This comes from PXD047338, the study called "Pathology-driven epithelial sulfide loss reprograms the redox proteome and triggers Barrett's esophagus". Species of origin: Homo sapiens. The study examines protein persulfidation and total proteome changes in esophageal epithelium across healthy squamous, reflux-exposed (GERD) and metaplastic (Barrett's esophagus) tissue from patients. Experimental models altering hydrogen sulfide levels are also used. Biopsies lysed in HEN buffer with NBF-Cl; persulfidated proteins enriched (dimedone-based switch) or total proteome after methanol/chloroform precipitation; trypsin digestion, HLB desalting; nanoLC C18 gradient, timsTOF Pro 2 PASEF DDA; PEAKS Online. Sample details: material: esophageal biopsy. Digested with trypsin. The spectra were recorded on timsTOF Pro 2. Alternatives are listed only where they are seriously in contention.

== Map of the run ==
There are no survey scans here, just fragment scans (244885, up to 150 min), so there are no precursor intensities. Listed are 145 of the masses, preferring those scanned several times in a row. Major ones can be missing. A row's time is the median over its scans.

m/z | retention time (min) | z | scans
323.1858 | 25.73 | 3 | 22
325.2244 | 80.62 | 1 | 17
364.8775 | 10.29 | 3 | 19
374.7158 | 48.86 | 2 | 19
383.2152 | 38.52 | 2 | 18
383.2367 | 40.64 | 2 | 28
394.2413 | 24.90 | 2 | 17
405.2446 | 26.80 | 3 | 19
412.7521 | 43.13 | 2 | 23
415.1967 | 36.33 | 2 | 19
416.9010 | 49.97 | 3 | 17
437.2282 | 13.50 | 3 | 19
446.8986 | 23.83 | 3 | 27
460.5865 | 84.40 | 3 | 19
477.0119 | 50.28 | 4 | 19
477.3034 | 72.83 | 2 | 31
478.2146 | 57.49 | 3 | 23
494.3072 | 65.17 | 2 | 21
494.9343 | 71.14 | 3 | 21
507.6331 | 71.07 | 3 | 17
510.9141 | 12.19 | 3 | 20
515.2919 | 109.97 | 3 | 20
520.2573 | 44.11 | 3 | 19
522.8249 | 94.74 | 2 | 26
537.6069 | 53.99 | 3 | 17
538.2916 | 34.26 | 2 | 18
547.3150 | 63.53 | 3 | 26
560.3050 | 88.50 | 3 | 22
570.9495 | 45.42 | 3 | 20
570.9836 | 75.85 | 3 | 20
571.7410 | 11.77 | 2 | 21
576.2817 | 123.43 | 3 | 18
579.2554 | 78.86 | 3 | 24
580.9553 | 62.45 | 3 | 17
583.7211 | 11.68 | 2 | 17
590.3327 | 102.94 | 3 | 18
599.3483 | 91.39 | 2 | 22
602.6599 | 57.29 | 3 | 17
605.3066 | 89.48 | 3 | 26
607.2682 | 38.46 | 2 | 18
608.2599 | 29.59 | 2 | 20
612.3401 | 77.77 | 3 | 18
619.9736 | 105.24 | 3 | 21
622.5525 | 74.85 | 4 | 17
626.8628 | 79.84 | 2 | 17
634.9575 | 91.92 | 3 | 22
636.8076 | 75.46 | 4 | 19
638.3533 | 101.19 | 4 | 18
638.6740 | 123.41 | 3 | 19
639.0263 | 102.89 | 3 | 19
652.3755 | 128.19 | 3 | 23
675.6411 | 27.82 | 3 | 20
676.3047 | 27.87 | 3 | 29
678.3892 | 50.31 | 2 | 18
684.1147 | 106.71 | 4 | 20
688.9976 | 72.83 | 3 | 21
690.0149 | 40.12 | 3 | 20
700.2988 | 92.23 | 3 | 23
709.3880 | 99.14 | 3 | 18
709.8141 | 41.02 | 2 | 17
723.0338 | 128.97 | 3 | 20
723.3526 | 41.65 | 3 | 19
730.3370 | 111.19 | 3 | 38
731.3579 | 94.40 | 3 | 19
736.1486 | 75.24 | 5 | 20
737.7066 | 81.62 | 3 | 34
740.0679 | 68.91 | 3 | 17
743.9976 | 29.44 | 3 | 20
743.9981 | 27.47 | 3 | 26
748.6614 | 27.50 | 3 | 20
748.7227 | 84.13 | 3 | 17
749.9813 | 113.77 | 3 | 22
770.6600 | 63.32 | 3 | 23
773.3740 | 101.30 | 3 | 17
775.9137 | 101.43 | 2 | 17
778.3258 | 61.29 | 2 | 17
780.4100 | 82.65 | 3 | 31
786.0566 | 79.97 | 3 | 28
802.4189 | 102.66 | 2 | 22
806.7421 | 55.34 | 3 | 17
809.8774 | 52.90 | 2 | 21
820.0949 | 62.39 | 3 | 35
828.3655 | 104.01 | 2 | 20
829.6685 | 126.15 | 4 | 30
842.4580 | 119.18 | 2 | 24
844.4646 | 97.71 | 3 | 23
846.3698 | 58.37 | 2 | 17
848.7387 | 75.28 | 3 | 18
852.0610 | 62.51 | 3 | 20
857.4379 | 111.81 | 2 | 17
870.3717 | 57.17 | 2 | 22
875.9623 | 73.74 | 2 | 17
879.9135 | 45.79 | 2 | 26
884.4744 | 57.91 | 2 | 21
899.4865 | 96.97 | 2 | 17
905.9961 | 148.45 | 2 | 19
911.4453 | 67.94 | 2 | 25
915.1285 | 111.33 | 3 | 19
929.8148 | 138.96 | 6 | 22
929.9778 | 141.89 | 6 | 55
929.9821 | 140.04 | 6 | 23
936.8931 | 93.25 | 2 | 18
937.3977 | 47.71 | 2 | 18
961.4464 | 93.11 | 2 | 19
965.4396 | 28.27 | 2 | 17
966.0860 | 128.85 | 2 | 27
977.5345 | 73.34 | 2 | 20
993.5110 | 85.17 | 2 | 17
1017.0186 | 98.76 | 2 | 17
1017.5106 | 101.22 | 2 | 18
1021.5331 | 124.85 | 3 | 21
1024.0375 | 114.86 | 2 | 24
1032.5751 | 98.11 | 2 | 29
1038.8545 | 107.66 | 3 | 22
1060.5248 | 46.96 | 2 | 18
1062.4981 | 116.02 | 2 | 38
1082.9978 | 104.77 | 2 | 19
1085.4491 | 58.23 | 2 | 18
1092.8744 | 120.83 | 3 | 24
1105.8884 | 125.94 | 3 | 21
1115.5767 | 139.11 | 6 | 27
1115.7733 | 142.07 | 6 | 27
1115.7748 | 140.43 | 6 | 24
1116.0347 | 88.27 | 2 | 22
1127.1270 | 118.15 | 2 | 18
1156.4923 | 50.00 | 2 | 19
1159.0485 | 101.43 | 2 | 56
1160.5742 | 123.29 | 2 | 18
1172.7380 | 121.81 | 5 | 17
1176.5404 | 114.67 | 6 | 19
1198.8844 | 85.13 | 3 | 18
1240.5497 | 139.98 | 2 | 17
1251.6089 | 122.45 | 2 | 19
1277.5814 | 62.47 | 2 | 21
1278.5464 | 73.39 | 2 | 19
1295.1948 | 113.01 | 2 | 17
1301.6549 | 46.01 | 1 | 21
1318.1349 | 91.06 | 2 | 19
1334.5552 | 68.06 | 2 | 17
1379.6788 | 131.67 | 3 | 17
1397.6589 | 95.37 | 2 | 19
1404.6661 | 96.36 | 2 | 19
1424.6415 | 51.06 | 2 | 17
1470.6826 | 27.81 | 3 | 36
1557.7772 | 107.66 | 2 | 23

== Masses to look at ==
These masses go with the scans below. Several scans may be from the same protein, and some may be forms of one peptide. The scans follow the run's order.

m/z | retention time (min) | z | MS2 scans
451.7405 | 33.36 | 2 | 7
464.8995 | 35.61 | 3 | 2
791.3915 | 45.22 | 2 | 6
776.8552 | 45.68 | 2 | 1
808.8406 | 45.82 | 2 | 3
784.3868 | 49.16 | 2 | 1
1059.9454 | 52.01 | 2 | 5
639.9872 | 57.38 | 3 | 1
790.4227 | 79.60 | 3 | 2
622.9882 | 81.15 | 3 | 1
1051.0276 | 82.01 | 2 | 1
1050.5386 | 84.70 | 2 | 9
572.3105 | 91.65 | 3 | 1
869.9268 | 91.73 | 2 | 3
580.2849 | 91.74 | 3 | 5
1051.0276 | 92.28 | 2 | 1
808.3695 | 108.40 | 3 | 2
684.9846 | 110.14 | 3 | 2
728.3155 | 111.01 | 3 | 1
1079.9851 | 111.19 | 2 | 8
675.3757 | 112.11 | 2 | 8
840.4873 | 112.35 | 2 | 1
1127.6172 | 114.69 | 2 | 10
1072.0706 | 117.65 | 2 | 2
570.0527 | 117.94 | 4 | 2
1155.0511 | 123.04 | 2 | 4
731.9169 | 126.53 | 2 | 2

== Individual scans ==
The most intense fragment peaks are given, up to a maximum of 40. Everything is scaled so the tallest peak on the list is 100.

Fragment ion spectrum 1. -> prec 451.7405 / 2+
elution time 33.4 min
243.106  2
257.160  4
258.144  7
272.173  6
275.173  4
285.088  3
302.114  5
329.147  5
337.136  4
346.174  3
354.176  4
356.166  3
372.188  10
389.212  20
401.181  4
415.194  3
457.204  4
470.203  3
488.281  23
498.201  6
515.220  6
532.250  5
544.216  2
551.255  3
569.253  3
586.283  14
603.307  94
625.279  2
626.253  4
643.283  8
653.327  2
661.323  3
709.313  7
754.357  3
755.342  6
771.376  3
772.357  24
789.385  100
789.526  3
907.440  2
Sequences that fit: {"IWDVNQK": "very strong"}
What each peak is: 243.106 = internal NQ | 257.160 = y2-H2O | 258.144 = y2-NH3 | 272.173 = a2 | 275.173 = y2 | 302.114 = internal WD | 372.188 = y3-NH3 | 389.212 = y3 | 401.181 = internal WDV | 415.194 = b3 | 457.204 = internal DVNQ | 488.281 = y4 | 515.220 = internal WDVN | 586.283 = y5-NH3 | 603.307 = y5 | 771.376 = y6-H2O | 772.357 = y6-NH3 | 789.385 = y6

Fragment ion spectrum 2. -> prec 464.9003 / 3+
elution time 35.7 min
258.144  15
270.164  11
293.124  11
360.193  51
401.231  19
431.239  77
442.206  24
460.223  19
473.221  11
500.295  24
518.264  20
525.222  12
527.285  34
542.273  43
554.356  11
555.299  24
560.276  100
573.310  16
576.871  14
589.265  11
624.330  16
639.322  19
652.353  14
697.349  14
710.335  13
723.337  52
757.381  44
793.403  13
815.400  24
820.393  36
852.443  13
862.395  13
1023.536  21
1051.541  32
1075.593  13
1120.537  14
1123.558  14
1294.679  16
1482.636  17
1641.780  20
Sequences that fit: {"EKW[Oxidation]LPYEAGQR": "moderate"}
What each peak is: 258.144 = b2 | 360.193 = y3 | 431.239 = y4 | 442.206 = b3-H2O | 460.223 = b3 | 473.221 = b7-NH3++ | 542.273 = y5-H2O | 555.299 = b4-H2O | 560.276 = y5 | 573.310 = b4 | 652.353 = b5-H2O | 723.337 = y6 | 815.400 = b6-H2O | 820.393 = y7

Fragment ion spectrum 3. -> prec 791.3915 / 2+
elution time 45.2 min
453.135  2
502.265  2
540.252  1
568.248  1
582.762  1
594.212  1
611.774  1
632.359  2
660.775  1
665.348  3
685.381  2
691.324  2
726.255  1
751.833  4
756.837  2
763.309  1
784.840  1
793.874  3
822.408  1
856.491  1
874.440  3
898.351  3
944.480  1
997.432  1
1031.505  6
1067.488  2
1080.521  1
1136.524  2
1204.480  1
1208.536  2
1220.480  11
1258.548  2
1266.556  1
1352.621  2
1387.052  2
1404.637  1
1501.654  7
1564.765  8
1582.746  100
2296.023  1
Sequences that fit: {"KTGSQYDIQDAIDK": "weak"}
What each peak is: 502.265 = b5 | 1080.521 = y9 | 1136.524 = b10 | 1352.621 = y12

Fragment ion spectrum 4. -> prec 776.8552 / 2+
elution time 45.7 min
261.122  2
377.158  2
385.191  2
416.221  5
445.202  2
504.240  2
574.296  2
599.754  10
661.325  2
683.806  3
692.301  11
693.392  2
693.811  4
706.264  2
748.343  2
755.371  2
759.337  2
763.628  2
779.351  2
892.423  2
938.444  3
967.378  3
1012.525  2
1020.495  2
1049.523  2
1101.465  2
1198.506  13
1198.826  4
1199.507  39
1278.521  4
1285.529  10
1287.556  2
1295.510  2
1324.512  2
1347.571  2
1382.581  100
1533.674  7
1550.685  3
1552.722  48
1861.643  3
Sequences that fit: {"GLPSPYNM[Dioxidation]SSAPGSR": "strong"}
What each peak is: 261.122 = internal PY | 416.221 = y4 | 445.202 = internal PSPY | 574.296 = y6 | 599.754 = y11++ | 661.325 = y7 | 748.343 = y14++ | 1101.465 = y10 | 1198.506 = y11 | 1285.529 = y12 | 1382.581 = y13

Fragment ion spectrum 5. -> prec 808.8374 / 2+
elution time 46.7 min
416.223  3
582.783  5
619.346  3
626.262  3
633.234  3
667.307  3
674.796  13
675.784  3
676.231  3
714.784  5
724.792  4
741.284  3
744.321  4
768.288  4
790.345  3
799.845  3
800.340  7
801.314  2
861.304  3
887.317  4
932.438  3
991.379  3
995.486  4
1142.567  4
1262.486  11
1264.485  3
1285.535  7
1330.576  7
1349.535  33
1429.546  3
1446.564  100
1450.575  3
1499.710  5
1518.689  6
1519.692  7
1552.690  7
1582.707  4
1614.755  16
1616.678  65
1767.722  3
Sequences that fit: {"GLPSPYNM[Oxidation]SS[Phospho]APGSR": "weak", "GLPSPYNM[Oxidation]S[Phospho]SAPGSR": "very weak"}
What each peak is for the leading candidate: 416.223 = y4 | 626.262 = y12-H3PO4++ | 674.796 = y13-H3PO4++ | 714.784 = y13-H2O++ | 741.284 = y7 | 790.345 = y8-H3PO4 | 799.845 = p-H2O++ | 800.340 = p-NH3++ | 1262.486 = y11 | 1349.535 = y12 | 1429.546 = y13-NH3 | 1446.564 = y13 | 1616.678 = p

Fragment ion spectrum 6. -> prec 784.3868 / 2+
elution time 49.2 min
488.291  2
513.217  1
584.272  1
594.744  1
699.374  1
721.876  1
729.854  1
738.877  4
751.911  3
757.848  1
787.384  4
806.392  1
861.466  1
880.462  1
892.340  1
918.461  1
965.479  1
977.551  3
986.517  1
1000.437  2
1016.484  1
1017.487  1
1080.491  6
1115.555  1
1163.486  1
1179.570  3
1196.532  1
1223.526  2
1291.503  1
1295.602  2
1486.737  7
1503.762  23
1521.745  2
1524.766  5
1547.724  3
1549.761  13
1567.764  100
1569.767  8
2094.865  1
Sequences that fit: {"M[Oxidation]QAFRIW[Oxidation]DVNQK": "weak"}
What each peak is: 488.291 = y4 | 787.384 = y6-H2O | 918.461 = y7 | 965.479 = b7 | 1080.491 = b8 | 1179.570 = b9

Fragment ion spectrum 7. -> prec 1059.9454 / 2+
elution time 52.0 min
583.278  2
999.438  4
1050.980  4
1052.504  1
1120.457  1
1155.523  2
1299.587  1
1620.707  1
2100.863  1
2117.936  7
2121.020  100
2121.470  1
Sequences that fit: {"N[Ammonia-loss]GVGTSSSM[Oxidation]GSGVSDDVFSSSR": "very weak"}
What each peak is: 583.278 = y5 | 999.438 = y9 | 1120.457 = b13 | 1155.523 = y11 | 1299.587 = y13 | 1620.707 = y16

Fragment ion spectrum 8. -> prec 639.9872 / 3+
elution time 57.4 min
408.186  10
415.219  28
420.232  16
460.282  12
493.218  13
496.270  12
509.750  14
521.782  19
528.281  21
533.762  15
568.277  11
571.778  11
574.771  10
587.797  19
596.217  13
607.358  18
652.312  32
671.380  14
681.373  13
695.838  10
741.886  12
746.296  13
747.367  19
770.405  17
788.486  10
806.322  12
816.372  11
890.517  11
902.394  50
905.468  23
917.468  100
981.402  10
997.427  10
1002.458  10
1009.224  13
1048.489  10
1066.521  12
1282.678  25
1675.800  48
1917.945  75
Sequences that fit: {"KNEGVIEFVSYSDM[Oxidation]KR": "strong"}
What each peak is: 408.186 = y6++ | 528.281 = b5 | 574.771 = y9++ | 652.312 = y5 | 695.838 = y11++ | 770.405 = b7 | 902.394 = y7 | 917.468 = b8 | 1675.800 = y14 | 1917.945 = p

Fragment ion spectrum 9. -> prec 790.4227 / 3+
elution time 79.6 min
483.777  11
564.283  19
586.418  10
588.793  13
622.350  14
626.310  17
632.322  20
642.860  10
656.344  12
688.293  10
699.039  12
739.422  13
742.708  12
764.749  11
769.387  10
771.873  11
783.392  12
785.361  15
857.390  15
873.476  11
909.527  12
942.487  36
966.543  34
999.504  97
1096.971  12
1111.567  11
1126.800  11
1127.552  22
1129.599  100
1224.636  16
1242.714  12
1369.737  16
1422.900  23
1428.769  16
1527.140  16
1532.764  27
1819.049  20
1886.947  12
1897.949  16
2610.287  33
Sequences that fit: {"LRNNQLVAGYLQGPNVNLEEK": "strong"}
What each peak is: 483.777 = b9++ | 564.283 = y10++ | 632.322 = y5 | 739.422 = b6 | 909.527 = b8 | 942.487 = y8 | 966.543 = b9 | 999.504 = y9 | 1127.552 = y10 | 1129.599 = b10 | 1242.714 = b11

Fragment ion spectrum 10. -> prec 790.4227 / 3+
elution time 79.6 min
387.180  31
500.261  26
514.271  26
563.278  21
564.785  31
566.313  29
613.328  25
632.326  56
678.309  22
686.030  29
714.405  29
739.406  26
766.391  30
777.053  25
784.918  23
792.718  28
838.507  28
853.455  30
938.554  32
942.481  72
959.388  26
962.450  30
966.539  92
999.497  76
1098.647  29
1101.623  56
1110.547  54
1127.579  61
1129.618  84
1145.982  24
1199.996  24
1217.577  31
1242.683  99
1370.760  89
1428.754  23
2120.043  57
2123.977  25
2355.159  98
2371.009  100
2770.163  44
Same precursor as scan 9 and at about the same time. Shared peaks include scan 9's b9, b10, y5, y8 and y9.
Sequences that fit: {"LRNNQLVAGYLQGPNVNLEEK": "strong"}
What each peak is: 387.180 = y3-H2O | 500.261 = y9++ | 613.328 = b11-NH3++ | 632.326 = y5 | 714.405 = b13++ | 766.391 = y14++ | 938.554 = a9 | 942.481 = y8 | 966.539 = b9 | 999.497 = y9 | 1101.623 = a10 | 1110.547 = y10-NH3 | 1127.579 = y10 | 1129.618 = b10 | 1242.683 = b11 | 1370.760 = b12

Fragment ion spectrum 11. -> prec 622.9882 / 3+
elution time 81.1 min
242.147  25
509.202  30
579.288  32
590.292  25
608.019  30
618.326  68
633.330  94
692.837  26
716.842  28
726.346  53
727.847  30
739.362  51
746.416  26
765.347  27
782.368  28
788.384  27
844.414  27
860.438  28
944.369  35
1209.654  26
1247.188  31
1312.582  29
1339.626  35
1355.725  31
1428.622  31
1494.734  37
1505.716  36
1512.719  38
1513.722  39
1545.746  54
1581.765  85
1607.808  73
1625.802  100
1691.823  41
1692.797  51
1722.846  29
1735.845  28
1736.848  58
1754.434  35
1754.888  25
Sequences that fit: {"LQLEAVNITDLSENRK with an aluminium ion in place of three protons (+23.958 Da); the site is not settled": "very weak"}
What each peak is: 242.147 = b2 | 633.330 = y5 | 746.416 = y6 | 1512.719 = y13 | 1513.722 = y13 13C | 1625.802 = y14 | 1735.845 = y15-H2O | 1736.848 = y15-NH3

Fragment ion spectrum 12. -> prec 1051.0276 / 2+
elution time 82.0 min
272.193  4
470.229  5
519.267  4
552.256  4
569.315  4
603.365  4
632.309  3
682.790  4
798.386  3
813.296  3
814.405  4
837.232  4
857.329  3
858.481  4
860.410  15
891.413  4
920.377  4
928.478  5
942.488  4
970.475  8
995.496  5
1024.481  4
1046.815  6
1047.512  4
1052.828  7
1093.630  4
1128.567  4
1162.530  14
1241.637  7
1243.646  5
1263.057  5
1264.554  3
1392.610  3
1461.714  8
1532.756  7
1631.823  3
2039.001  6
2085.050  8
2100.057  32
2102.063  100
Sequences that fit: {"NNQLVAGYLQ[Deamidated]GPNVNLEEK": "weak"}
What each peak is: 470.229 = b4 | 569.315 = b5 | 860.410 = b8 | 928.478 = y17-NH3++ | 942.488 = y8 | 1128.567 = y10 | 1241.637 = y11 | 1461.714 = y13 | 1532.756 = y14 | 1631.823 = y15

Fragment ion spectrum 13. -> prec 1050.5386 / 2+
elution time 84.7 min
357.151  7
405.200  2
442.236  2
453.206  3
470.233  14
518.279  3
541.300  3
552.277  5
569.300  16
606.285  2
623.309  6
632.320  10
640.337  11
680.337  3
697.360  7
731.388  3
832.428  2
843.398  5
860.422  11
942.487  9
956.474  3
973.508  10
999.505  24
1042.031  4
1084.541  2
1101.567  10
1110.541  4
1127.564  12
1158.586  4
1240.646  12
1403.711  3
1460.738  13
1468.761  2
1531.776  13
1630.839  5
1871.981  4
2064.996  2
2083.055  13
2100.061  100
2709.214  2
Against scan 9, this peptide measures about 269.18 Da lighter. Shared peaks include that scan's y5, y8, y9 and y10. Shifted by that mass: that scan's b6 to 470.233 (b4 here), b8 to 640.337 (b6 here), b9 to 697.360 (b7 here), b10 to 860.422 (b8 here), b11 to 973.508 (b9 here).
Sequences that fit: {"NNQLVAGYLQGPNVNLEEK": "very strong"}
What each peak is: 357.151 = b3 | 405.200 = y3 | 442.236 = a4 | 453.206 = b4-NH3 | 470.233 = b4 | 518.279 = y4 | 552.277 = b5-NH3 | 569.300 = b5 | 623.309 = b6-NH3 | 632.320 = y5 | 640.337 = b6 | 680.337 = b7-NH3 | 697.360 = b7 | 731.388 = y6 | 832.428 = a8 | 843.398 = b8-NH3 | 860.422 = b8 | 942.487 = y8 | 956.474 = b9-NH3 | 973.508 = b9 | 999.505 = y9 | 1042.031 = p-NH3++ | 1084.541 = b10-NH3 | 1101.567 = b10 | 1110.541 = y10-NH3 | 1127.564 = y10 | 1158.586 = b11 | 1240.646 = y11 | 1403.711 = y12 | 1460.738 = y13 | 1468.761 = b14 | 1531.776 = y14 | 1630.839 = y15 | 1871.981 = y17 | 2100.061 = p

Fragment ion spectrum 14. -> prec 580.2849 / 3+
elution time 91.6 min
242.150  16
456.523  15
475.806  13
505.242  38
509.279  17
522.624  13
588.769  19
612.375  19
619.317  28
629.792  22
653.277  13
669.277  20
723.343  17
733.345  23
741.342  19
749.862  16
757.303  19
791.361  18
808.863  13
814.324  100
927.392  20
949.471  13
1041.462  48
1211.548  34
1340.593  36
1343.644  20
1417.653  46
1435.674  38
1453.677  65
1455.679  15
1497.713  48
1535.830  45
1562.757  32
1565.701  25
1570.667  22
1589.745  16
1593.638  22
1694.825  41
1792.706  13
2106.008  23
Sequences that fit: unknown

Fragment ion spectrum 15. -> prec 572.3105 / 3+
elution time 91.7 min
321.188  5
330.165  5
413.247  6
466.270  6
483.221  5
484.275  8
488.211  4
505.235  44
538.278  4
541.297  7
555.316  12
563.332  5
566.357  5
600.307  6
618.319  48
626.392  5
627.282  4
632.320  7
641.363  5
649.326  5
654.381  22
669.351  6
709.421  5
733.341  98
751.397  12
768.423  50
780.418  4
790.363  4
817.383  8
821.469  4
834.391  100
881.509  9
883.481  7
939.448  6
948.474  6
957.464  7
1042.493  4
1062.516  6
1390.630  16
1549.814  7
Sequences that fit: {"LQLEAVNITDLSENR": "strong"}
What each peak is: 330.165 = internal ITD | 466.270 = b4-H2O | 484.275 = b4 | 488.211 = y4-NH3 | 505.235 = y4 | 555.316 = b5 | 600.307 = y5-H2O | 618.319 = y5 | 654.381 = b6 | 733.341 = y6 | 751.397 = b7-NH3 | 768.423 = b7 | 834.391 = y7 | 881.509 = b8

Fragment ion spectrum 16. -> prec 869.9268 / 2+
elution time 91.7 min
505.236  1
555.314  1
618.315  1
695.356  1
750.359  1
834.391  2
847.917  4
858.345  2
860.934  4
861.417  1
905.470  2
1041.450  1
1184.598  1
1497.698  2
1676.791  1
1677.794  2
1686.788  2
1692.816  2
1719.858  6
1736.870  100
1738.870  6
Sequences that fit: {"LQLEAVNITDLSENR, carrying an aluminium ion in place of three protons (+23.958 Da) at an undetermined site": "weak"}
What each peak is: 505.236 = y4 | 555.314 = b5 | 618.315 = y5 | 858.345 = y7 | 861.417 = p-NH3++ | 1497.698 = y13

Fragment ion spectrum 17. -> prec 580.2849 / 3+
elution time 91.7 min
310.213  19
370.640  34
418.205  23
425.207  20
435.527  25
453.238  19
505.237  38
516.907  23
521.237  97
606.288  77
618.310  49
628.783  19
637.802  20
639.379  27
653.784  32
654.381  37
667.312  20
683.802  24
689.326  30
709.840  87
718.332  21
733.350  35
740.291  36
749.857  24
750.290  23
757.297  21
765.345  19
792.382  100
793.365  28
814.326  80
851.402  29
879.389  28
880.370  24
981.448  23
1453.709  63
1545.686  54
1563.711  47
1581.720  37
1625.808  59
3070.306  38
Sequences that fit: {"LQLEAVNITDLSENR, carrying an aluminium ion in place of three protons (+23.958 Da) at an undetermined site": "weak"}
What each peak is: 370.640 = y6-NH3++ | 418.205 = y3 | 505.237 = y4 | 618.310 = y5 | 654.381 = b6 | 683.802 = y12-H2O++ | 740.291 = y6-NH3 | 757.297 = y6

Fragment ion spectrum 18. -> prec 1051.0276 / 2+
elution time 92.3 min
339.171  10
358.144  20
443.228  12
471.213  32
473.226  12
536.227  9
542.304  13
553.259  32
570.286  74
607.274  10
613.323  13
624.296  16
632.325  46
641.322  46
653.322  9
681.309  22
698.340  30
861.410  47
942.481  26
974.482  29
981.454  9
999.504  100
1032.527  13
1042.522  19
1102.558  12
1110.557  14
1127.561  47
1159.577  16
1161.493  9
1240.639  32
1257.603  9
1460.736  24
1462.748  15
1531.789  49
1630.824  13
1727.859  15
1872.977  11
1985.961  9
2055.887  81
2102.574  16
Sequences that fit: {"NN[Deamidated]QLVAGYLQGPNVNLEEK": "weak", "NNQ[Deamidated]LVAGYLQGPNVNLEEK": "weak", "N[Deamidated]NQLVAGYLQGPNVNLEEK": "very weak"}
What each peak is for the leading candidate: 471.213 = b4 | 553.259 = b5-NH3 | 570.286 = b5 | 613.323 = a6 | 624.296 = b6-NH3 | 632.325 = y5 | 641.322 = b6 | 681.309 = b7-NH3 | 698.340 = b7 | 861.410 = b8 | 942.481 = y8 | 974.482 = b9 | 999.504 = y9 | 1042.522 = p-NH3++ | 1102.558 = b10 | 1110.557 = y10-NH3 | 1127.561 = y10 | 1159.577 = b11 | 1240.639 = y11 | 1460.736 = y13 | 1531.789 = y14 | 1630.824 = y15

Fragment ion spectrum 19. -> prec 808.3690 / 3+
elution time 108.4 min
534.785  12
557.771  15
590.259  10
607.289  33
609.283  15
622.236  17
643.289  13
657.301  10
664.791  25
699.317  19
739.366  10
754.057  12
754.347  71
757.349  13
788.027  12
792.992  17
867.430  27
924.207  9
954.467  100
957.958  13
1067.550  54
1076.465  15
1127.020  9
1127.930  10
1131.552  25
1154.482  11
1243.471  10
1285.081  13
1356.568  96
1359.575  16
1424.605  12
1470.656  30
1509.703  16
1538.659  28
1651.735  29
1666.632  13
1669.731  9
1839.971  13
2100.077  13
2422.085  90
Sequences that fit: {"AVTGYNDPETGNIISLFQAM[Oxidation]NK and an aluminium ion in place of three protons (+23.958 Da), position not fixed by the fragments": "weak"}
What each peak is: 590.259 = y5-NH3 | 607.289 = y5 | 754.347 = y6 | 867.430 = y7 | 954.467 = y8 | 1067.550 = y9 | 1076.465 = y19++ | 1127.020 = y20++ | 1243.471 = b12 | 1356.568 = b13 | 1538.659 = b15-H2O | 1651.735 = b16-H2O | 1669.731 = b16

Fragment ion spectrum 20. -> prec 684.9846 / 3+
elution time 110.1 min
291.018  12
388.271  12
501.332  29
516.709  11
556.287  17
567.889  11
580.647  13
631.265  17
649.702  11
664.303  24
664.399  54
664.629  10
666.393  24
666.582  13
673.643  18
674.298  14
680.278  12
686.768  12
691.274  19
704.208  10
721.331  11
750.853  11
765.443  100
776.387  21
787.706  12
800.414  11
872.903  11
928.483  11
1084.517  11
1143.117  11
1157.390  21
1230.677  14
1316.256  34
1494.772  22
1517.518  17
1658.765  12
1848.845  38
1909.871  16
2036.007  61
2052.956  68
Sequences that fit: {"GFFDPNTEENLTYLQLK with an aluminium ion in place of three protons (+23.958 Da); the site is not settled": "weak"}
What each peak is: 501.332 = y4 | 664.399 = y5 | 765.443 = y6 | 1157.390 = b10-H2O | 1848.845 = y15 | 2052.956 = p

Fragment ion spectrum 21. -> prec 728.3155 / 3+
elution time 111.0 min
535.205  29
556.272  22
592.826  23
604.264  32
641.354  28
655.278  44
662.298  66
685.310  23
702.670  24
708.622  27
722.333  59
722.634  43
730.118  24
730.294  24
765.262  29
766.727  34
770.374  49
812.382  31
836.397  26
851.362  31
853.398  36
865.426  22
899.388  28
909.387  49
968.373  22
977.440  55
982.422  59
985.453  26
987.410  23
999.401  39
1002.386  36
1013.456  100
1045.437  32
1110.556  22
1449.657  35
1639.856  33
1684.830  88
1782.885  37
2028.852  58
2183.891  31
Sequences that fit: {"GYFNEELSEILSDPSDDTK plus an aluminium ion in place of three protons (+23.958 Da), site not determined": "weak"}
What each peak is: 662.298 = y6 | 722.333 = y13++ | 722.634 = p-NH3+++ | 851.362 = y15++ | 899.388 = y16-H2O++ | 977.440 = y9

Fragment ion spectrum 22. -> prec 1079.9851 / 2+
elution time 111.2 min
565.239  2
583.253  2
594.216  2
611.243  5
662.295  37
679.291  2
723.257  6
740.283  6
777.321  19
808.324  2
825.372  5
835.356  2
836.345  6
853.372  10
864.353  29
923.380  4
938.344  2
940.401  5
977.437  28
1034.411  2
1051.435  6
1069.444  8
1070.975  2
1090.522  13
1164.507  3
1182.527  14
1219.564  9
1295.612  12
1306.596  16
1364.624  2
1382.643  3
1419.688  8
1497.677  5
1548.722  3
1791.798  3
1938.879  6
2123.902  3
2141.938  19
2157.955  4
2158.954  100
Sequences that fit: {"GYFNEELSEILSDPSDDTK": "very strong"}
What each peak is: 565.239 = y5 | 583.253 = a5 | 594.216 = b5-NH3 | 611.243 = b5 | 662.295 = y6 | 723.257 = b6-NH3 | 740.283 = b6 | 777.321 = y7 | 825.372 = a7 | 835.356 = b7-H2O | 836.345 = b7-NH3 | 853.372 = b7 | 864.353 = y8 | 923.380 = b8-NH3 | 940.401 = b8 | 977.437 = y9 | 1051.435 = b9-H2O | 1069.444 = b9 | 1070.975 = p-H2O++ | 1090.522 = y10 | 1164.507 = b10-H2O | 1182.527 = b10 | 1219.564 = y11 | 1295.612 = b11 | 1306.596 = y12 | 1364.624 = b12-H2O | 1382.643 = b12 | 1419.688 = y13 | 1497.677 = b13 | 1548.722 = y14 | 1791.798 = y16 | 1938.879 = y17 | 2158.954 = p

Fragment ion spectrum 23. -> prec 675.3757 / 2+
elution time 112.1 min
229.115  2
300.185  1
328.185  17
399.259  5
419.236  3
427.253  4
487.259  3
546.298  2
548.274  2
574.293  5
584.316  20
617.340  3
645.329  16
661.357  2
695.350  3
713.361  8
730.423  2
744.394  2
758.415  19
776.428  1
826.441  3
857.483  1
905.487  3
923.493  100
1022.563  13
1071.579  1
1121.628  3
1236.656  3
Sequences that fit: {"IDVVPIEPHALF": "very strong"}
What each peak is: 229.115 = b2 | 328.185 = b3 | 399.259 = a4 | 419.236 = internal PHAL | 427.253 = b4 | 487.259 = y4 | 574.293 = internal PIEPH | 584.316 = y5 | 645.329 = internal PIEPHA | 695.350 = y6-H2O | 713.361 = y6 | 826.441 = y7 | 905.487 = y8-H2O | 923.493 = y8 | 1022.563 = y9 | 1071.579 = b10 | 1121.628 = y10 | 1236.656 = y11

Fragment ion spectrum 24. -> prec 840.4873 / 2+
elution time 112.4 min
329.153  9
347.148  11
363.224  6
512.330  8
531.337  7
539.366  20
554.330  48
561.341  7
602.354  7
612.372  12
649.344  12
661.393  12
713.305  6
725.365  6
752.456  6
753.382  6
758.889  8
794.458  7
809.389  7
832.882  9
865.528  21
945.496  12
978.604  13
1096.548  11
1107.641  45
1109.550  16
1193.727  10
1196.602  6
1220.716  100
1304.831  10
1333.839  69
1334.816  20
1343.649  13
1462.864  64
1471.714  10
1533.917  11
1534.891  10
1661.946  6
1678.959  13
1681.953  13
Sequences that fit: {"IGLVRPGTALELLEAQ": "very strong"}
What each peak is: 539.366 = b5 | 554.330 = b11++ | 602.354 = b12-NH3++ | 865.528 = b9 | 978.604 = b10 | 1107.641 = b11 | 1220.716 = b12 | 1333.839 = b13 | 1462.864 = b14 | 1533.917 = b15

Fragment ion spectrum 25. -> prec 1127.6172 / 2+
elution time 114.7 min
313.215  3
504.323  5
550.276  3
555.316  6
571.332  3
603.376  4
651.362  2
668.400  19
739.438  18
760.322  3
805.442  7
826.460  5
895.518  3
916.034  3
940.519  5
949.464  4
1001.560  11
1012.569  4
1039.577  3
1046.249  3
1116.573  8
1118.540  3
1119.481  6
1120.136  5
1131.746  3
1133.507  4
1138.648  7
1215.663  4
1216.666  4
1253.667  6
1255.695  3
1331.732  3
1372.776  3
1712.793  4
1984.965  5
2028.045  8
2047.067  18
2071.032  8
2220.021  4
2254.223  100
Sequences that fit: {"LLEAQIASGGVVDPVN[Deamidated]SVFLPK": "strong"}
What each peak is: 504.323 = y4 | 555.316 = b5 | 603.376 = y5 | 651.362 = b6-NH3 | 668.400 = b6 | 739.438 = b7 | 805.442 = y7 | 826.460 = b8 | 940.519 = b10 | 1001.560 = y9 | 1039.577 = b11 | 1116.573 = y10 | 1138.648 = b12 | 1215.663 = y11 | 1216.666 = y11 13C | 1253.667 = b13 | 2028.045 = y20 | 2254.223 = p

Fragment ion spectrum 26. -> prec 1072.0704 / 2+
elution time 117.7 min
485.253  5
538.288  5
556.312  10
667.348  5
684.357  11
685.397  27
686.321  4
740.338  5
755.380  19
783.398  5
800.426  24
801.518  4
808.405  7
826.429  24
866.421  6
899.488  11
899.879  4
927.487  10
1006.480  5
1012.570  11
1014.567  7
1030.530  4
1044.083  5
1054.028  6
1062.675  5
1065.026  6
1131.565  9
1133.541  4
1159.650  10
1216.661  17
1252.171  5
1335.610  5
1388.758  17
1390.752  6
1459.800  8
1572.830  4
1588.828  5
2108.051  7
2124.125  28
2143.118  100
Sequences that fit: {"ELLEAQAATGFIVDPVSNLR": "very strong"}
What each peak is: 485.253 = b4 | 538.288 = b5-H2O | 684.357 = b6 | 685.397 = y6 | 755.380 = b7 | 783.398 = y7-NH3 | 800.426 = y7 | 808.405 = b8-H2O | 826.429 = b8 | 899.488 = y8 | 927.487 = b9 | 1012.570 = y9 | 1131.565 = b11 | 1159.650 = y10 | 1216.661 = y11 | 1388.758 = y13 | 1459.800 = y14

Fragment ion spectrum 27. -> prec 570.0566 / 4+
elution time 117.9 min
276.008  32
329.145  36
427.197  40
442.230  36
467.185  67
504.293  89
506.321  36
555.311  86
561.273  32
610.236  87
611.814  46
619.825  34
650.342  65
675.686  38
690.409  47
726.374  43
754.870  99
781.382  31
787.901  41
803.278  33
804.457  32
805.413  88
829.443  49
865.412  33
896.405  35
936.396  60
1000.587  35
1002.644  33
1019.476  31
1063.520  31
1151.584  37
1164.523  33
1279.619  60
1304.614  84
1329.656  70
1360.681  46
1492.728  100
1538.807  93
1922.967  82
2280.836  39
Sequences that fit: {"LLEAQIASGGVVDPVNSVFLPK with an aluminium ion in place of three protons (+23.958 Da) (unlocalised)": "weak"}
What each peak is: 329.145 = internal EAQ | 442.230 = internal LEAQ | 555.311 = b5 | 561.273 = y10-H2O++ | 619.825 = y11++ | 690.409 = y6 | 726.374 = y14++ | 804.457 = y7 | 805.413 = y16++ | 1000.587 = y9 | 1538.807 = y15

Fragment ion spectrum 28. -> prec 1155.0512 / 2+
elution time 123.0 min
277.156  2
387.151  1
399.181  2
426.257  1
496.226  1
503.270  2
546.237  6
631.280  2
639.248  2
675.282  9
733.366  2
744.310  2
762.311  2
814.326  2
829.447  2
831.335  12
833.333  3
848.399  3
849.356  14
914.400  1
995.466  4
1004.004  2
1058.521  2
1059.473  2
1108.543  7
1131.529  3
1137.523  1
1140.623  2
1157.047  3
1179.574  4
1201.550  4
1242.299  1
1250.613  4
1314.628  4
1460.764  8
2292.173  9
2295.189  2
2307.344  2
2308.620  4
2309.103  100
Sequences that fit: {"SDTLEESSPIAAIFDTENLEK": "very strong"}
What each peak is: 399.181 = b4-H2O | 503.270 = y4 | 546.237 = b5 | 675.282 = b6 | 733.366 = y6 | 744.310 = b7-H2O | 762.311 = b7 | 831.335 = b8-H2O | 848.399 = y7 | 849.356 = b8 | 995.466 = y8 | 1059.473 = b10 | 1108.543 = y9 | 1179.574 = y10 | 1201.550 = b12 | 1250.613 = y11 | 1314.628 = b13 | 1460.764 = y13

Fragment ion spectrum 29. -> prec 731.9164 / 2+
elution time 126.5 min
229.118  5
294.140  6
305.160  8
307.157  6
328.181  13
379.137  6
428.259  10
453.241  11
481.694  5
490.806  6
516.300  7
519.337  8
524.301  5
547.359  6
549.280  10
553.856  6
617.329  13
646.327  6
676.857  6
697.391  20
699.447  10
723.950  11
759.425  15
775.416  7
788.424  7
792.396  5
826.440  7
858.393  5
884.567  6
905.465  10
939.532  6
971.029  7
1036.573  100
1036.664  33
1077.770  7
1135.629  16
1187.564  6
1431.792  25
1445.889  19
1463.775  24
Compared with scan 23, this peptide measures about 113.08 Da heavier. Recurring here: scan 23's b2 and b3. Moved by the same mass: scan 23's y5 to 697.391 (y6 here), y6 to 826.440 (y7 here), y7 to 939.532 (y8 here), y8 to 1036.573 (y9 here), y9 to 1135.629 (y10 here).
Sequences that fit: {"IDVVPIEPHALFL": "very strong"}
What each peak is: 229.118 = b2 | 328.181 = b3 | 524.301 = b5 | 697.391 = y6 | 826.440 = y7 | 939.532 = y8 | 1036.573 = y9 | 1135.629 = y10

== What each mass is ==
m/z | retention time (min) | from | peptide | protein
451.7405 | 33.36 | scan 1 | IWDVNQK | IL1RN
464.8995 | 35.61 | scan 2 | EKW[Oxidation]LPYEAGQR (uncertain) | DSP, if the peptide is right
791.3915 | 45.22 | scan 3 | KTGSQYDIQDAIDK (uncertain) | DSP, if the peptide is right
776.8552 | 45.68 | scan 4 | GLPSPYNM[Dioxidation]SSAPGSR | DSP
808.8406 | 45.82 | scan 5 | GLPSPYNM[Oxidation]SS[Phospho]APGSR (only a guess) | DSP, if the peptide is right
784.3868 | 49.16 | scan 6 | M[Oxidation]QAFRIW[Oxidation]DVNQK (only a guess) | IL1RN, if the peptide is right
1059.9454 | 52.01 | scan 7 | N[Ammonia-loss]GVGTSSSM[Oxidation]GSGVSDDVFSSSR (only a guess) | DSP, if the peptide is right
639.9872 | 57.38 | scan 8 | KNEGVIEFVSYSDM[Oxidation]KR | SRSF4
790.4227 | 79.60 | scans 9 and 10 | LRNNQLVAGYLQGPNVNLEEK | IL1RN
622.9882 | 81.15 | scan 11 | LQLEAVNITDLSENRK + an aluminium ion in place of three protons (+23.958 Da) (site open) (only a guess) | IL1RN, if the peptide is right
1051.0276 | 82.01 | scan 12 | NNQLVAGYLQ[Deamidated]GPNVNLEEK (only a guess) | IL1RN, if the peptide is right
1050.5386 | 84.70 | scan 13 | NNQLVAGYLQGPNVNLEEK | IL1RN
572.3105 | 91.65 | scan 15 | LQLEAVNITDLSENR | IL1RN
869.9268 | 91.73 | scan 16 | LQLEAVNITDLSENR with an aluminium ion in place of three protons (+23.958 Da); the site is not settled (only a guess) | IL1RN, if the peptide is right
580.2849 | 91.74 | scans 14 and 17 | LQLEAVNITDLSENR plus an aluminium ion in place of three protons (+23.958 Da), site not determined (only a guess) | IL1RN, if the peptide is right
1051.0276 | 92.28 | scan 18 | NN[Deamidated]QLVAGYLQGPNVNLEEK (site uncertain) | IL1RN
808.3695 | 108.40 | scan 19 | AVTGYNDPETGNIISLFQAM[Oxidation]NK, carrying an aluminium ion in place of three protons (+23.958 Da) at an undetermined site (only a guess) | DSP, if the peptide is right
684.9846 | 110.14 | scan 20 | GFFDPNTEENLTYLQLK, carrying an aluminium ion in place of three protons (+23.958 Da) at an undetermined site (only a guess) | DSP, if the peptide is right
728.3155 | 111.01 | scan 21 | GYFNEELSEILSDPSDDTK + an aluminium ion in place of three protons (+23.958 Da) (site open) (only a guess) | DSP, if the peptide is right
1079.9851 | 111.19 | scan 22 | GYFNEELSEILSDPSDDTK | DSP
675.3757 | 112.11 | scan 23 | IDVVPIEPHALF | IL1RN
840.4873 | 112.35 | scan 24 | IGLVRPGTALELLEAQ | DSP
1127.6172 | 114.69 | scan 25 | LLEAQIASGGVVDPVN[Deamidated]SVFLPK | DSP
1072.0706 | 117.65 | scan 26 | ELLEAQAATGFIVDPVSNLR | DSP
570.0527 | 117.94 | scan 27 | LLEAQIASGGVVDPVNSVFLPK with an aluminium ion in place of three protons (+23.958 Da) (unlocalised) (only a guess) | DSP, if the peptide is right
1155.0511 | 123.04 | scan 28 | SDTLEESSPIAAIFDTENLEK | DSP
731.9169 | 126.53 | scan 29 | IDVVPIEPHALFL | IL1RN

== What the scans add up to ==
- Scans 1, 9, 10, 13, 15, 18, 23 and 29: 6 peptides of Interleukin-1 receptor antagonist protein (IL1RN, P18510). These scans cover residues 40-46, 50-83 and 103-117 of its 177 residues. Scans 6, 11, 12, 16 and 17 may belong here too.
- Scans 4, 22, 24, 25, 26 and 28: 6 peptides of Desmoplakin (DSP, P15924). These scans cover residues 2124-2145, 2280-2309, 2395-2413, 2610-2630 and 2812-2826 of its 2871 residues. Scans 2, 3, 5, 7, 19, 20, 21 and 27 may belong here too.